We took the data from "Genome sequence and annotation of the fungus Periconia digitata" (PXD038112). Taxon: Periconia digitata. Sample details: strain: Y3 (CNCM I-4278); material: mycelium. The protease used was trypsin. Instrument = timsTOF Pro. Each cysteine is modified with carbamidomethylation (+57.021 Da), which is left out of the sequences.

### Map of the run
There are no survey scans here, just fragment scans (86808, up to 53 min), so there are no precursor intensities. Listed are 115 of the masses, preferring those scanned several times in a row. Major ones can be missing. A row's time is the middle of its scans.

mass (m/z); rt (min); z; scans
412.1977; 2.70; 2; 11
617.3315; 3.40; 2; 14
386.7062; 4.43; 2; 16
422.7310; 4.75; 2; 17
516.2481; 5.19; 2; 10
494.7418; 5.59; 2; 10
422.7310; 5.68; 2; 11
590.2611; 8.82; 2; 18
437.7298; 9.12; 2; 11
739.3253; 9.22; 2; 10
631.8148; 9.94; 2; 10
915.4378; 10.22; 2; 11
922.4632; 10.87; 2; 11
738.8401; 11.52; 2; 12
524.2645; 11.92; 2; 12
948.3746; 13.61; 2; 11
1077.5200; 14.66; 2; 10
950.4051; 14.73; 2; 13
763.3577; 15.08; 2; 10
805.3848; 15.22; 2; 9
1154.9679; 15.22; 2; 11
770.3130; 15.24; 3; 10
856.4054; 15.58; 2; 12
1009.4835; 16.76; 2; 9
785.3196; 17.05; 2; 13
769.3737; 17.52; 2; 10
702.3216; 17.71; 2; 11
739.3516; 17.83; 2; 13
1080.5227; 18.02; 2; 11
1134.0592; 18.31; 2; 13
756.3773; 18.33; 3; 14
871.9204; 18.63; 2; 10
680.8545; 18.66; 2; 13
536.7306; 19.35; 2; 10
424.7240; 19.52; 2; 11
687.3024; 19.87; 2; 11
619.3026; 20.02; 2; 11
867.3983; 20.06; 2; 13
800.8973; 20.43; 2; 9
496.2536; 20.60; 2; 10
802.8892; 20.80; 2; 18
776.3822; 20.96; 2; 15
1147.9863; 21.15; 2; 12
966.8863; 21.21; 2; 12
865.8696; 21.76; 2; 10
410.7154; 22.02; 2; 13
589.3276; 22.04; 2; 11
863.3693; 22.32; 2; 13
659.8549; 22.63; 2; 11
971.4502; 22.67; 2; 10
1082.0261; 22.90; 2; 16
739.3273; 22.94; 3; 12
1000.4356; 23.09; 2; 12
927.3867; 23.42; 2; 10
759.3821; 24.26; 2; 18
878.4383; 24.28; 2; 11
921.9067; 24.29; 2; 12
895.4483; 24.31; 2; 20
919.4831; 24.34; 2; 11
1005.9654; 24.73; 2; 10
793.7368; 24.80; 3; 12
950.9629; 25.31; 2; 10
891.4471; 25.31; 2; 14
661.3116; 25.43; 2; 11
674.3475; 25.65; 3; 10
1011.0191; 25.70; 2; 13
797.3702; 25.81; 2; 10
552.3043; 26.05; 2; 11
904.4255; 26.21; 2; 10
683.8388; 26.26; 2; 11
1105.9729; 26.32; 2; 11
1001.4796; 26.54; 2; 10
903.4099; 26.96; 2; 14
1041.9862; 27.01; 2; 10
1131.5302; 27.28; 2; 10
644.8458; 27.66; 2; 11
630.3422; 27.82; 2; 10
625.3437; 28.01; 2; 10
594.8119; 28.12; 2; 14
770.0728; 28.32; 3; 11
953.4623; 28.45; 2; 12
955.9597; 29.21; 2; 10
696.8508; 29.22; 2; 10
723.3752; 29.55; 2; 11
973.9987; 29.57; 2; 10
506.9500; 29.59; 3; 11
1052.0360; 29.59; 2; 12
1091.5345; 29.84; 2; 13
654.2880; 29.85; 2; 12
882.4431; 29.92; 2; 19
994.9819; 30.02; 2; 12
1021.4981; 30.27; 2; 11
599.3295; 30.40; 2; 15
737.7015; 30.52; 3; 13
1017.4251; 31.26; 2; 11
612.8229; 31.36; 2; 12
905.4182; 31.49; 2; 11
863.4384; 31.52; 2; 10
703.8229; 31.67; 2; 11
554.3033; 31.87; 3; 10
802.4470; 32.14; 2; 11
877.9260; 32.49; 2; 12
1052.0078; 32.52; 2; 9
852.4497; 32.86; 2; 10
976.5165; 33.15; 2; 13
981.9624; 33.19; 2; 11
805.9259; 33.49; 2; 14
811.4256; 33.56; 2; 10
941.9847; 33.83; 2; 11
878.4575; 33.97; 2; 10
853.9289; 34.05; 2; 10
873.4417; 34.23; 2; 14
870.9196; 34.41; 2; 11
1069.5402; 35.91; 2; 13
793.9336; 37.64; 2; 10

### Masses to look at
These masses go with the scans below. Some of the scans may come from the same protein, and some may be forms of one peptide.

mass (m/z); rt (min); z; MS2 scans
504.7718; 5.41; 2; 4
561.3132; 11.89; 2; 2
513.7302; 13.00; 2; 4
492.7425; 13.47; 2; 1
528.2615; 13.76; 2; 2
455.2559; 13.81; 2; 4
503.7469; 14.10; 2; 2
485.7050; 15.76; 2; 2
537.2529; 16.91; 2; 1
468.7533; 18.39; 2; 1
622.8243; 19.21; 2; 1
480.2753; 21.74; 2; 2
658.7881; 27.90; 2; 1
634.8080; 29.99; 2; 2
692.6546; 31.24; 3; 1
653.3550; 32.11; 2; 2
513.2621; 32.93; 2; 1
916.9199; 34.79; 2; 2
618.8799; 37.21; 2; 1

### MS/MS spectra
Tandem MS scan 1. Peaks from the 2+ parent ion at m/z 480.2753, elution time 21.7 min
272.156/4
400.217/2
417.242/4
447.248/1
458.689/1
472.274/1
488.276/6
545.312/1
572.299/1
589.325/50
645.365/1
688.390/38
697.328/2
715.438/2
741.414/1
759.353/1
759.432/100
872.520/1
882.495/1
Peak labels: 759.432 (y7), 589.325 (y5), 688.390 (y6), 488.276 (y4), 272.156 (b3), 417.242 (y3), 400.217 (y3-NH3), 572.299 (y5-NH3), 872.520 (y8), 472.274 (b5), 741.414 (y7-H2O)
First choice: SLAVTALER
Confidence: 99%

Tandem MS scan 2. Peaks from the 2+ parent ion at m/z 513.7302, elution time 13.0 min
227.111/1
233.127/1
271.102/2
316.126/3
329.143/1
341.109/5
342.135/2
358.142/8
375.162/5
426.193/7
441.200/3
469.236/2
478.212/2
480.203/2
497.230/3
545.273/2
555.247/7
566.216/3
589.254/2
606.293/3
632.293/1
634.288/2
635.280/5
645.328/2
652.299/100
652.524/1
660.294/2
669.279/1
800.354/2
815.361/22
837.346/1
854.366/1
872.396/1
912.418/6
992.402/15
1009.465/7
Peak labels: 652.299 (y6), 815.361 (y7), 358.142 (b3-NH3), 555.247 (y5), 426.193 (internal PNVD), 912.418 (y8), 375.162 (b3), 635.280 (y6-NH3), 441.200 (y4), 497.230 (internal PNVDA), 800.354 (b7), 342.135 (y3), 634.288 (y6-H2O), 329.143 (internal NVD), 854.366 (b8-NH3), 227.111 (y2)
First choice: NPYPNVDAH
Confidence: 99%

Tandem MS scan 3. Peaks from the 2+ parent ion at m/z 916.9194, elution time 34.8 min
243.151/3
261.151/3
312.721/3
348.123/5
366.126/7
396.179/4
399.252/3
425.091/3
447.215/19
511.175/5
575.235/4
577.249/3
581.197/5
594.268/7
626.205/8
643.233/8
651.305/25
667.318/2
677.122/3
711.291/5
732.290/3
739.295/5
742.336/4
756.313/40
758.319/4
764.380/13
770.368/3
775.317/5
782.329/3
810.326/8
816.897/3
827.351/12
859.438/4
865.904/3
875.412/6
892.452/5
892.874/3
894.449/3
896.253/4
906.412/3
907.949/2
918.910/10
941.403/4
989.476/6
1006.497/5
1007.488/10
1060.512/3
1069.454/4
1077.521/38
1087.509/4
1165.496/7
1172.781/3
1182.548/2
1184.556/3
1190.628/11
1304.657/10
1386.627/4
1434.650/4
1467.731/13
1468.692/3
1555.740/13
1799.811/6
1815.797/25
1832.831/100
Peak labels: 1832.831 (precursor), 756.313 (b6), 1077.521 (y10), 651.305 (y6), 447.215 (y4), 764.380 (y7), 1467.731 (y13), 827.351 (b7), 1190.628 (y11), 1304.657 (y12), 643.233 (b5), 810.326 (b7-NH3), 626.205 (b5-NH3), 366.126 (b3), 1165.496 (b10-NH3), 989.476 (y9-NH3), 875.412 (y8-NH3), 511.175 (b4-H2O), 892.452 (y8), 1006.497 (y9), 739.295 (b6-NH3), 348.123 (b3-H2O), 1069.454 (b9), 941.403 (b8), 1386.627 (b12), 1060.512 (y10-NH3), 261.151 (y2), 1182.548 (b10)
First choice: DYSYNLANQLGFADNK
Confidence: 99%

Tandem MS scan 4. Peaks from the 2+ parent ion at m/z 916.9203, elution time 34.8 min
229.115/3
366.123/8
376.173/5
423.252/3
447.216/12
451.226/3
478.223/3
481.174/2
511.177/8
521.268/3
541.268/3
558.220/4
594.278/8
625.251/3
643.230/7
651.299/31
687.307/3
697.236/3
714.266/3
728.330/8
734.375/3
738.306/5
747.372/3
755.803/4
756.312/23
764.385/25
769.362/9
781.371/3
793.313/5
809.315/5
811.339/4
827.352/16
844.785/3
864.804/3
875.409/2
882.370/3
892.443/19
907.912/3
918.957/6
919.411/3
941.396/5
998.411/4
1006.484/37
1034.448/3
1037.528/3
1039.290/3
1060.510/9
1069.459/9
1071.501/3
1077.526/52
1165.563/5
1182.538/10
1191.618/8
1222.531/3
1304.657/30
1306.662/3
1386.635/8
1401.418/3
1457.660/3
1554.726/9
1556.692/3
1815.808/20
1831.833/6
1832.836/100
Same precursor as scan 3 and at about the same time. The peaks in common include scan 3's b12, y4, y6, y7, y8, y9, y10 and y12.
Peak labels: 1832.836 (precursor), 1077.526 (y10), 1006.484 (y9), 651.299 (y6), 1304.657 (y12), 764.385 (y7), 756.312 (b6), 892.443 (y8), 827.352 (b7), 447.216 (y4), 1182.538 (b10), 769.362 (y14-NH3 2+), 1060.510 (y10-NH3), 1069.459 (b9), 1554.726 (y14), 511.177 (b4-H2O), 366.123 (b3), 594.278 (y5), 1386.635 (b12), 643.230 (b5), 738.306 (b6-H2O), 941.396 (b8), 376.173 (y3), 478.223 (internal SYNL), 1457.660 (b13), 747.372 (y7-NH3), 734.375 (y13 2+), 907.912 (precursor-H2O 2+), 1222.531 (b11-NH3), 875.409 (y8-NH3)
First choice: DYSYNLANQLGFADNK
Confidence: 99%

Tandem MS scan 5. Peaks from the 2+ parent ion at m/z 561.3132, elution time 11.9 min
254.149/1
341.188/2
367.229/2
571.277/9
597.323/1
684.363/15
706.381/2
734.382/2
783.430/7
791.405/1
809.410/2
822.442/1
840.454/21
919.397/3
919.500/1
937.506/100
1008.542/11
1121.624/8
Peak labels: 937.506 (y9), 840.454 (y8), 684.363 (y6), 1008.542 (y10), 571.277 (y5), 1121.624 (precursor), 783.430 (y7), 341.188 (y3), 367.229 (internal PGVL), 254.149 (internal PGV), 597.323 (internal PGVLTE), 919.500 (y9-H2O), 822.442 (y8-H2O)
First choice: IAPGVLTEHGK
Confidence: 99%

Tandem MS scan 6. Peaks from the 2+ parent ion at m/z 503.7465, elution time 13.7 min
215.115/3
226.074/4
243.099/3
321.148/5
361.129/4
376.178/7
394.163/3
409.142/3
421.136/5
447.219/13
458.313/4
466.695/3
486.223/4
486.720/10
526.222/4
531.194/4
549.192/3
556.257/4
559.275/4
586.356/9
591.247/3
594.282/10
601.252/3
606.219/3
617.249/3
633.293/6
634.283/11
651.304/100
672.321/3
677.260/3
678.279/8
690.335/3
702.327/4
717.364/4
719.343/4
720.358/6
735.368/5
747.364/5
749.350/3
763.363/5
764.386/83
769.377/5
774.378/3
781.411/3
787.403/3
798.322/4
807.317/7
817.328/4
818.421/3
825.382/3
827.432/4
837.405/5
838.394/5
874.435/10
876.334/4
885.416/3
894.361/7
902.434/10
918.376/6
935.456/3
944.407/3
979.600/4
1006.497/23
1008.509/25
Relative to scan 3, this peptide measures about 826.35 Da lighter. Shared peaks include scan 3's y4, y6 and y7.
Peak labels: 651.304 (y6), 764.386 (y7), 447.219 (y4), 634.283 (y6-NH3), 874.435 (y8-H2O), 594.282 (y5), 376.178 (y3), 633.293 (y6-H2O), 747.364 (y7-NH3), 215.115 (a2)
First choice: NQLGFADNK
Confidence: 99%

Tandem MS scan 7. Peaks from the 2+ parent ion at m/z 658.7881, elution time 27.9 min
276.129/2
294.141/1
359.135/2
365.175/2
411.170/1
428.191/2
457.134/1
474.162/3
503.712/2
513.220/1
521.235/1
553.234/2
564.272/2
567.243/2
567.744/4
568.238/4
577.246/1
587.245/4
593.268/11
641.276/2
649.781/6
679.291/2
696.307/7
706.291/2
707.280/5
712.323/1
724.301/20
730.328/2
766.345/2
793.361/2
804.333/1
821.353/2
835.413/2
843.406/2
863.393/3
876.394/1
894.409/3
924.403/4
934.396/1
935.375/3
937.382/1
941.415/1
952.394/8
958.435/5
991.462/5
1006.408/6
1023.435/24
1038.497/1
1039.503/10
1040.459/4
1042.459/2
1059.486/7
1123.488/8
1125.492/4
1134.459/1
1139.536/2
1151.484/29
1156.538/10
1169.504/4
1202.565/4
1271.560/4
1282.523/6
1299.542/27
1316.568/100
Peak labels: 1316.568 (precursor), 1151.484 (b10), 1023.435 (b9), 724.301 (b6), 593.268 (y5), 1156.538 (y10), 952.394 (b8), 1123.488 (a10), 1059.486 (y9), 696.307 (a6), 649.781 (precursor-H2O 2+), 958.435 (y8), 587.245 (b5), 924.403 (a8), 474.162 (b4), 567.243 (b10-H2O 2+), 564.272 (internal PTDLH), 730.328 (y6), 821.353 (b7), 706.291 (b6-H2O), 428.191 (internal PMAQ), 843.406 (y7), 359.135 (b3), 1042.459 (y9-NH3), 276.129 (y2-H2O), 793.361 (a7), 365.175 (y3), 294.141 (y2), 934.396 (b8-H2O), 521.235 (y9-H2O 2+), 1134.459 (b10-NH3), 941.415 (y8-NH3)
First choice: CPTDLHPMAQF
Confidence: 99%

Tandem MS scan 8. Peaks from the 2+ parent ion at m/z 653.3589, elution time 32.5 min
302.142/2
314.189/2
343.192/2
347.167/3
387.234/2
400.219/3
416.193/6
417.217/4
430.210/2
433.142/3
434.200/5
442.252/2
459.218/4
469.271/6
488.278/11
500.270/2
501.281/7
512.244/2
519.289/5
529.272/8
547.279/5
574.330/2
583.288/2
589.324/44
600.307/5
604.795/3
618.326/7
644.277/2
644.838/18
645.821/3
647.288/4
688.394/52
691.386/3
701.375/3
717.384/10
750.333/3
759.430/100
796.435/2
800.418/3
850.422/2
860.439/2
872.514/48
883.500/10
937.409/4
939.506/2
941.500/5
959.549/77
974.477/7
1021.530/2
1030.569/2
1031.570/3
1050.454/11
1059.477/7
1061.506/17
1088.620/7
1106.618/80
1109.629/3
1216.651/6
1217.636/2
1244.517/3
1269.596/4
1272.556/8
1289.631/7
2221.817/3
Against scan 1, this peptide measures about 346.17 Da heavier. Recurring here: that scan's y4, y5, y6, y7 and y8. Shifted by that mass: scan 1's b3 to 618.326 (b6 here).
Peak labels: 759.430 (y7), 1106.618 (y10), 959.549 (y9), 688.394 (y6), 872.514 (y8), 589.324 (y5), 644.838 (precursor-NH3 2+), 488.278 (y4), 717.384 (b7), 529.272 (b5-H2O), 618.326 (b6), 1088.620 (y10-H2O), 416.193 (b4-H2O), 1216.651 (y11-H2O), 434.200 (b4), 600.307 (b6-H2O), 547.279 (b5), 519.289 (a5), 400.219 (y3-NH3), 800.418 (b8-H2O), 347.167 (b3), 1217.636 (y11-NH3), 343.192 (internal AVTA)
First choice: AQFSLAVTALER
Confidence: 99%

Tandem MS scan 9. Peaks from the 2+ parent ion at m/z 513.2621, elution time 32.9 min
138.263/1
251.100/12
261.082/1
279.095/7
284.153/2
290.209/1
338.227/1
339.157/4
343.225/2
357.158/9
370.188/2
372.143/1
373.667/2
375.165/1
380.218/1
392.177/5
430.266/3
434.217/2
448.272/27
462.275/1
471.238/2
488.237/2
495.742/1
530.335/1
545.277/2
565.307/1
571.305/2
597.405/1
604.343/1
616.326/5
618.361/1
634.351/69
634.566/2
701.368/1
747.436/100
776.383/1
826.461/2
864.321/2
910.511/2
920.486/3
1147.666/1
Peak labels: 747.436 (y6), 634.351 (y5), 448.272 (y4), 251.100 (a2), 279.095 (b2), 392.177 (b3), 430.266 (y4-H2O), 343.225 (y3-H2O), 375.165 (internal WST), 261.082 (b2-H2O)
First choice: DYLWSTLK
Confidence: 99%

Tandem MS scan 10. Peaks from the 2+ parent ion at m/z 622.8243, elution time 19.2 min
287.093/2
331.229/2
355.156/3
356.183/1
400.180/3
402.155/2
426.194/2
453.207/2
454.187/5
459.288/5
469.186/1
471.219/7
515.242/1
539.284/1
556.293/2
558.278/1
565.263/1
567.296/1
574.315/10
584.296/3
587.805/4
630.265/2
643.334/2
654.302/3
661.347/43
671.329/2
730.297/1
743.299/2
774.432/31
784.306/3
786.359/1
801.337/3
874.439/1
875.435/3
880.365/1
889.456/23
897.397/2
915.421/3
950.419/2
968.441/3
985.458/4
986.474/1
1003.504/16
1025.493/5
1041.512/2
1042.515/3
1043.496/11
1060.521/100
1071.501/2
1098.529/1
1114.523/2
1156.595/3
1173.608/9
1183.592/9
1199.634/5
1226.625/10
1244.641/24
Peak labels: 1060.521 (y10), 661.347 (y6), 774.432 (y7), 1244.641 (precursor), 889.456 (y8), 1003.504 (y9), 1043.496 (y10-NH3), 574.315 (y5), 1173.608 (y11), 471.219 (b5), 459.288 (y4), 454.187 (b5-NH3), 985.458 (b10), 968.441 (b10-NH3), 584.296 (b6), 1156.595 (y11-NH3), 400.180 (internal IGND), 1042.515 (y10-H2O), 654.302 (b7-NH3), 897.397 (b9-NH3), 671.329 (b7), 643.334 (y6-H2O), 331.229 (y3), 453.207 (b5-H2O), 986.474 (y9-NH3), 1098.529 (b11), 786.359 (b8)
First choice: AIGNDLSDQAIK
Confidence: 99%

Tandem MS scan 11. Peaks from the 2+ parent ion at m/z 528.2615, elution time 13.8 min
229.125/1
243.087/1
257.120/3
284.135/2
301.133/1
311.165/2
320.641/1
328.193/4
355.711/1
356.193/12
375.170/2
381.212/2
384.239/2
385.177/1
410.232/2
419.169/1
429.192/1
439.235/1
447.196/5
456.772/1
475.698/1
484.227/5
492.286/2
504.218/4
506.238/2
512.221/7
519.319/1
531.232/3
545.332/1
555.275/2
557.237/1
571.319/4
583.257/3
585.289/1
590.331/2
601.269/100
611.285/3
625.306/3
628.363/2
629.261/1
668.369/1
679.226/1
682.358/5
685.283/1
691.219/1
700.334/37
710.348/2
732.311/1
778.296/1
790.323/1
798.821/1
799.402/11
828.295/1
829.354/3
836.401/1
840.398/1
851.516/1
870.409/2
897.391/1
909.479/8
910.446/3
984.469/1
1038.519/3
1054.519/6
Peak labels: 601.269 (y6), 700.334 (y7), 356.193 (b4), 799.402 (y8), 512.221 (internal PGYGH), 484.227 (y10-NH3 2+), 447.196 (y4), 328.193 (a4), 504.218 (y5), 910.446 (y9-NH3), 257.120 (b3), 284.135 (y3), 984.469 (y10), 301.133 (y6 2+), 229.125 (a3)
First choice: AGQVVPGYGHA
Confidence: 99%

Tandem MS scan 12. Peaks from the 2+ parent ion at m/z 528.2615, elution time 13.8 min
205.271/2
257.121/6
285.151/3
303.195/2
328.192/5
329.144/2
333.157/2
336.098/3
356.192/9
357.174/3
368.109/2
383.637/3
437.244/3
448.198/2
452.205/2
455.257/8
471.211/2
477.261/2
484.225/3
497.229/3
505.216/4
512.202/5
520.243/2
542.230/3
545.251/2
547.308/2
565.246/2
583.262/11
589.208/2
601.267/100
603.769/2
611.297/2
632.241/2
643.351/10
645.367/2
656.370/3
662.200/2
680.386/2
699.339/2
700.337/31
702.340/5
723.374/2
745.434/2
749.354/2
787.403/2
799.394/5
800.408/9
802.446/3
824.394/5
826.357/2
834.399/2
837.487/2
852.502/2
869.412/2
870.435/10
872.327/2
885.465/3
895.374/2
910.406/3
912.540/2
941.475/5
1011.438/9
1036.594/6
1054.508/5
Same precursor as scan 11 and at about the same time. Shared peaks include that scan's b3, b4, y6, y7 and y8.
Peak labels: 601.267 (y6), 700.337 (y7), 356.192 (b4), 455.257 (b5), 257.121 (b3), 328.192 (a4), 799.394 (y8), 484.225 (y10-NH3 2+), 437.244 (b5-H2O), 285.151 (internal GQV)
First choice: AGQVVPGYGHA
Confidence: 60%

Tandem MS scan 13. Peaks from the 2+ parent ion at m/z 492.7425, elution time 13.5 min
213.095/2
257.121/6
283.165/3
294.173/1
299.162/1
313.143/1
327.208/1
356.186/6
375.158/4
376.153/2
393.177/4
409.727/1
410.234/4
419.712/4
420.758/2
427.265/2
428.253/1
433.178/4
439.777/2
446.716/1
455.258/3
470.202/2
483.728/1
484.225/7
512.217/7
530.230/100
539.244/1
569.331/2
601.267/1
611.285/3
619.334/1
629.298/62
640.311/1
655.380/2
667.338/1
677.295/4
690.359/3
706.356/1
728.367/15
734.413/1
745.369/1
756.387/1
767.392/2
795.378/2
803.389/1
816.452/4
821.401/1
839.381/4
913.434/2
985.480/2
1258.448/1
Compared with scan 11, this peptide measures about 71.04 Da lighter. The peaks in common include scan 11's b3 and b4. Moved by the same mass: scan 11's y3 to 213.095 (y2 here), y4 to 376.153 (y3 here), y5 to 433.178 (y4 here), y6 to 530.230 (y5 here), y7 to 629.298 (y6 here).
Peak labels: 530.230 (y5), 629.298 (y6), 728.367 (y7), 484.225 (precursor-NH3 2+), 257.121 (b3), 356.186 (b4), 433.178 (y4), 839.381 (y8-NH3), 455.258 (b5), 213.095 (y2), 913.434 (y9), 427.265 (a5), 376.153 (y3)
First choice: AGQVVPGYGH
Confidence: 99%

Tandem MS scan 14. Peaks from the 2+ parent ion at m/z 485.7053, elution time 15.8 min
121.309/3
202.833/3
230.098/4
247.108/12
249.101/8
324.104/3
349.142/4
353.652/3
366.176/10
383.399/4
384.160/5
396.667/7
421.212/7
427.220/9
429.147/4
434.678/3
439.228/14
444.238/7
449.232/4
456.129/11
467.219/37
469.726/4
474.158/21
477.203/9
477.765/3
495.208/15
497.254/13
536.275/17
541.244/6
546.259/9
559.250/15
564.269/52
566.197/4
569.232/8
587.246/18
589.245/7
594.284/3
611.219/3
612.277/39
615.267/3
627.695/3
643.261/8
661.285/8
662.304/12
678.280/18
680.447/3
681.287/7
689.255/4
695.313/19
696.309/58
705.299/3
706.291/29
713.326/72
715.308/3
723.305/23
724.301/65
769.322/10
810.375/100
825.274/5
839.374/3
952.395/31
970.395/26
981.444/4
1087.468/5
Against scan 7, the neutral mass is about 346.17 Da lighter. Shared peaks include that scan's b4, b5 and b6. Shifted by that mass: scan 7's y5 to 247.108 (y2 here), y6 to 384.160 (y3 here), y8 to 612.277 (y5 here), y9 to 713.326 (y6 here), y10 to 810.375 (y7 here).
Peak labels: 810.375 (y7), 713.326 (y6), 724.301 (b6), 696.309 (a6), 612.277 (y5), 467.219 (internal TDLH), 706.291 (b6-H2O), 474.158 (b4), 695.313 (y6-H2O), 587.246 (b5), 559.250 (a5), 497.254 (y4), 247.108 (y2), 366.176 (internal DLH), 477.203 (precursor-NH3 2+), 569.232 (b5-H2O), 384.160 (y3), 230.098 (a2), 353.652 (b6-H2O 2+)
First choice: CPTDLHPM
Confidence: 99%

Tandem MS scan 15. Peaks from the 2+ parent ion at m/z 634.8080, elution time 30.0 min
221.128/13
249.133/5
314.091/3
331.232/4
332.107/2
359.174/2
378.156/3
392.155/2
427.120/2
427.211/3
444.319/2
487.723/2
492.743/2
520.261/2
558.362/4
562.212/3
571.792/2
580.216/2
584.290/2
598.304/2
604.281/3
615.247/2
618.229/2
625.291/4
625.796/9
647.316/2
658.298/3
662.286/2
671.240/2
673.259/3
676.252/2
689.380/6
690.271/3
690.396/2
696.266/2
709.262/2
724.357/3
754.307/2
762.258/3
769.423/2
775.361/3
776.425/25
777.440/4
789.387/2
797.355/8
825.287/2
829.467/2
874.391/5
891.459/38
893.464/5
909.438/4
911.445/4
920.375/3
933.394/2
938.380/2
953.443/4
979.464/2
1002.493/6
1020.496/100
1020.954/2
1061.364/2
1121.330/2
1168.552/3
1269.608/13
Peak labels: 1020.496 (y9), 891.459 (y8), 776.425 (y7), 221.128 (a2), 625.796 (precursor-H2O 2+), 1002.493 (y9-H2O), 331.232 (y3), 558.362 (y5), 562.212 (b5-H2O), 920.375 (b8-H2O), 359.174 (internal MNL), 580.216 (b5), 938.380 (b8), 444.319 (y4), 332.107 (internal EDS), 825.287 (b7), 584.290 (y10 2+)
First choice: TFEDSMNLIAK
Confidence: 99%

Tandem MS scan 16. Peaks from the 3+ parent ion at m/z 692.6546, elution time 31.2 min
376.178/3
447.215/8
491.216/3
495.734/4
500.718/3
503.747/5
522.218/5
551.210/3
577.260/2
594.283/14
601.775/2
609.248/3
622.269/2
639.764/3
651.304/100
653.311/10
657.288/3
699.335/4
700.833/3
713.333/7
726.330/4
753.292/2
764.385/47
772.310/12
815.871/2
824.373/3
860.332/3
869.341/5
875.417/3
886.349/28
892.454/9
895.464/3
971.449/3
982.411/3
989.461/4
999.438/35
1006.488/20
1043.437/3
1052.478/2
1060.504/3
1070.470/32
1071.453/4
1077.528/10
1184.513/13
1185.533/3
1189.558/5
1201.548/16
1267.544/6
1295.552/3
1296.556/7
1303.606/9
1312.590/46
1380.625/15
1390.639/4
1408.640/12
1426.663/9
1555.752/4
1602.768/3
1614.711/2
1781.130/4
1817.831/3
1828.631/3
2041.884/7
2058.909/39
Against scan 4, the neutral mass is about 243.12 Da heavier. Recurring here: scan 4's y3, y4, y5, y6, y7, y8, y9 and y10. Shifted by that mass: that scan's b3 to 609.248 (b5 here), b5 to 886.349 (b7 here), b6 to 999.438 (b8 here), b7 to 1070.470 (b9 here), b8 to 1184.513 (b10 here).
Peak labels: 651.304 (y6), 764.385 (y7), 1312.590 (b11), 999.438 (b8), 1070.470 (b9), 886.349 (b7), 1006.488 (y9), 594.283 (y5), 1184.513 (b10), 772.310 (b6), 1408.640 (b12-NH3), 1077.528 (y10), 892.454 (y8), 447.215 (y4), 713.333 (b12 2+), 503.747 (y9 2+), 869.341 (b7-NH3), 522.218 (b4), 989.461 (y9-NH3), 875.417 (y8-NH3), 609.248 (b5), 491.216 (b8-H2O 2+), 376.178 (y3), 982.411 (b8-NH3), 1295.552 (b11-NH3), 1060.504 (y10-NH3), 1052.478 (b9-H2O), 577.260 (y5-NH3)
First choice: DKDYSYNLANQLGFADNK
Confidence: 99%

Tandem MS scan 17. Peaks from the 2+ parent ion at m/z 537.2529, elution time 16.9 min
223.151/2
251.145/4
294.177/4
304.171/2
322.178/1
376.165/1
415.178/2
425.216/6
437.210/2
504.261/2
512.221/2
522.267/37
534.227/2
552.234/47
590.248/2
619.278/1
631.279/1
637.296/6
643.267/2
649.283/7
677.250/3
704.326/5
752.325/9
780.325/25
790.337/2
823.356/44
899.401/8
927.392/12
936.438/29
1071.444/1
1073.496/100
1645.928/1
Peak labels: 1073.496 (precursor), 552.234 (b5), 823.356 (y7), 522.267 (y4), 936.438 (y8), 780.325 (b7), 927.392 (b8), 752.325 (y6), 899.401 (a8), 649.283 (b6), 425.216 (y3), 637.296 (y5), 294.177 (y2), 251.145 (b2), 223.151 (a2), 534.227 (b5-H2O), 437.210 (b4), 415.178 (internal LADD), 304.171 (b3-H2O), 504.261 (y4-H2O), 631.279 (b6-H2O), 619.278 (y5-H2O), 376.165 (internal PMF)
First choice: HLADDPMFK
Confidence: 99%

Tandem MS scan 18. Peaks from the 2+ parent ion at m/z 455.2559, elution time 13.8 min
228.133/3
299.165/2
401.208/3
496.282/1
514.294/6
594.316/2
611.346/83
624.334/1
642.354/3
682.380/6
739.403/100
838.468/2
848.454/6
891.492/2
Peak labels: 739.403 (y7), 611.346 (y5), 682.380 (y6), 514.294 (y4), 401.208 (y3), 228.133 (b3), 838.468 (y8), 594.316 (y5-NH3), 299.165 (b4), 496.282 (y4-H2O)
First choice: AVGAPIERP
Confidence: 99%

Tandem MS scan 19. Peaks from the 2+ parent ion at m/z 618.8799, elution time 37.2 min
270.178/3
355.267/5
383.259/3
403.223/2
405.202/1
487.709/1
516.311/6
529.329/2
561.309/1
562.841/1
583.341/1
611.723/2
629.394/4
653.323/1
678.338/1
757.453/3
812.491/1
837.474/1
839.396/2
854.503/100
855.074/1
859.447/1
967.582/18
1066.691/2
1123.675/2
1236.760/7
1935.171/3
Peak labels: 854.503 (y7), 967.582 (y8), 1236.760 (precursor), 516.311 (y4), 355.267 (a4), 629.394 (y5), 757.453 (y6), 383.259 (b4), 270.178 (b3), 1123.675 (y10), 403.223 (y3), 837.474 (y7-NH3)
First choice: LGVLPQLIIDR
Confidence: 99%

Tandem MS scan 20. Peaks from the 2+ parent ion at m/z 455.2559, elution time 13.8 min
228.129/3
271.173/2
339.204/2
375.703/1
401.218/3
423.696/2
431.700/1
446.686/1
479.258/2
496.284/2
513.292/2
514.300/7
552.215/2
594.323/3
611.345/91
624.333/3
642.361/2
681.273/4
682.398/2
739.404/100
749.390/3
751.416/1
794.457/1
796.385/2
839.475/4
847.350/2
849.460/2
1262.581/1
Same precursor as scan 18 and at about the same time. The peaks in common include scan 18's y3, y4, y5 and y7.
Peak labels: 739.404 (y7), 611.345 (y5), 514.300 (y4), 401.218 (y3), 594.323 (y5-NH3), 496.284 (y4-H2O), 682.398 (y6), 339.204 (internal GAPI), 794.457 (b8)
First choice: AVGAPIERP
Confidence: 99%

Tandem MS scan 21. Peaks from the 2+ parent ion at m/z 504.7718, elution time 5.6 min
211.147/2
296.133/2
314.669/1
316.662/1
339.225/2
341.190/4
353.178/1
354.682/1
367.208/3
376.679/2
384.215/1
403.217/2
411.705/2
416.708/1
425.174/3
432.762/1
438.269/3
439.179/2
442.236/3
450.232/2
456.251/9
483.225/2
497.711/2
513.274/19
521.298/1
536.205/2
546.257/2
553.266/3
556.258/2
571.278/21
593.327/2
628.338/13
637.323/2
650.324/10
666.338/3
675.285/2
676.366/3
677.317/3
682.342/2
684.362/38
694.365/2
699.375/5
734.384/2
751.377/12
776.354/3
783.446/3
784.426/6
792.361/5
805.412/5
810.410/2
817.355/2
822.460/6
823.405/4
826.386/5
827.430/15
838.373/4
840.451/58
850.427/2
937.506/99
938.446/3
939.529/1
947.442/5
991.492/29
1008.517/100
Against scan 5, this peptide measures about 113.08 Da lighter. Shared peaks include scan 5's y3, y5, y6, y8 and y9.
Peak labels: 937.506 (y9), 840.451 (y8), 684.362 (y6), 571.278 (y5), 805.412 (b8), 341.190 (y3), 553.266 (y5-H2O), 438.269 (b5), 425.174 (internal TEHG), 403.217 (b8 2+), 521.298 (b6-H2O)
First choice: APGVLTEHGK
Confidence: 99%

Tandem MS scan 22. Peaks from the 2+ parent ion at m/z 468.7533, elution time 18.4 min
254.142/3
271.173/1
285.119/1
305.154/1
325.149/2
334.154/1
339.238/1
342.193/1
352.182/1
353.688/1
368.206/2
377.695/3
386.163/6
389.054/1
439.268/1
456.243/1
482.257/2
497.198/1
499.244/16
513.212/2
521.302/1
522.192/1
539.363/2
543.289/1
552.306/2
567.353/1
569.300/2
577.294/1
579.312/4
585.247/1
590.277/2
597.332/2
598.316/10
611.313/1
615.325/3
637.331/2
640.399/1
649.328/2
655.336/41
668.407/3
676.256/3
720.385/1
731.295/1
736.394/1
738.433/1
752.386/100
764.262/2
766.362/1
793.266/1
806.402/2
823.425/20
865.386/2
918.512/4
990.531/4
Against scan 5, the neutral mass is about 185.12 Da lighter. Shifted by that mass: scan 5's y5 to 386.163 (y3 here), y6 to 499.244 (y4 here), y7 to 598.316 (y5 here), y8 to 655.336 (y6 here), y9 to 752.386 (y7 here).
Peak labels: 752.386 (y7), 655.336 (y6), 823.425 (y8), 499.244 (y4), 598.316 (y5), 386.163 (y3), 637.331 (y6-H2O), 285.119 (y2)
First choice: IAPGVLTEH
Confidence: 99%

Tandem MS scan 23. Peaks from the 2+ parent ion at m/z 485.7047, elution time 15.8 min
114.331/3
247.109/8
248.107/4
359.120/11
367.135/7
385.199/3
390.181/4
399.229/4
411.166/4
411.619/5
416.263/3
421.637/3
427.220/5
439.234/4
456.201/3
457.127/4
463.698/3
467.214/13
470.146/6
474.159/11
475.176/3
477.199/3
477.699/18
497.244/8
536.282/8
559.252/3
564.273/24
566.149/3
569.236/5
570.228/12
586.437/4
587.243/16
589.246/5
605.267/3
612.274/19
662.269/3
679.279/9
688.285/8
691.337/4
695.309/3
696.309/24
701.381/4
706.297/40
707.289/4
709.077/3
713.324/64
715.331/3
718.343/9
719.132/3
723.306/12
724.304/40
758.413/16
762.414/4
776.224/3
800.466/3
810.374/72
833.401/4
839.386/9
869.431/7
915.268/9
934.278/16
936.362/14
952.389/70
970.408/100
The same precursor as scan 14 and at about the same time. Recurring here: scan 14's b4, b5, b6, y2, y4, y5, y6 and y7.
Peak labels: 970.408 (precursor), 810.374 (y7), 713.324 (y6), 706.297 (b6-H2O), 724.304 (b6), 696.309 (a6), 564.273 (internal PTDLH), 612.274 (y5), 587.243 (b5), 474.159 (b4), 497.244 (y4), 247.109 (y2), 569.236 (b5-H2O), 695.309 (y6-H2O), 477.199 (precursor-NH3 2+), 559.252 (a5)
First choice: CPTDLHPM
Confidence: 99%

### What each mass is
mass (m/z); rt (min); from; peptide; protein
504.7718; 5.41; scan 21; APGVLTEHGK; Citrate synthase (A0A9W4UB99)
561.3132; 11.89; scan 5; IAPGVLTEHGK; Citrate synthase (A0A9W4UB99)
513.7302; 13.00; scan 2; NPYPNVDAH; Citrate synthase (A0A9W4UB99)
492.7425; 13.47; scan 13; AGQVVPGYGH; Citrate synthase (A0A9W4UB99)
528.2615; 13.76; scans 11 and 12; AGQVVPGYGHA; Citrate synthase (A0A9W4UB99)
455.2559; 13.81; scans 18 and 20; AVGAPIERP; Citrate synthase (A0A9W4UB99)
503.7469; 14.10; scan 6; NQLGFADNK; Citrate synthase (A0A9W4UB99)
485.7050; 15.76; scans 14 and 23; CPTDLHPM; Citrate synthase (A0A9W4UB99)
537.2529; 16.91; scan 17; HLADDPMFK; Citrate synthase (A0A9W4UB99)
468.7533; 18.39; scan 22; IAPGVLTEH; Citrate synthase (A0A9W4UB99)
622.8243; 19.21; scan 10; AIGNDLSDQAIK; Citrate synthase (A0A9W4UB99)
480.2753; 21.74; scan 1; SLAVTALER; Citrate synthase (A0A9W4UB99)
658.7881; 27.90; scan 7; CPTDLHPMAQF; Citrate synthase (A0A9W4UB99)
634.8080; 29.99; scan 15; TFEDSMNLIAK; Citrate synthase (A0A9W4UB99)
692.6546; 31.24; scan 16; DKDYSYNLANQLGFADNK; Citrate synthase (A0A9W4UB99)
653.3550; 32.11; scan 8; AQFSLAVTALER; Citrate synthase (A0A9W4UB99)
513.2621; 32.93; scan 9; DYLWSTLK; Citrate synthase (A0A9W4UB99)
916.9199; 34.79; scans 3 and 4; DYSYNLANQLGFADNK; Citrate synthase (A0A9W4UB99)
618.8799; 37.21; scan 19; LGVLPQLIIDR; Citrate synthase (A0A9W4UB99)

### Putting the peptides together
- Scans 1, 2, 3, 4, 5, 6, 7, 8, 9, 10, 11, 13, 14, 15, 16, 17, 18, 19, 20, 21, 22 and 23: 19 peptides of Citrate synthase (PDIGIT_LOCUS4129, A0A9W4UB99). These scans cover residues 162-181, 202-212, 236-253, 322-352, 371-379, 387-397, 400-408 and 434-453 of its 469 residues. Scan 12 may belong here too.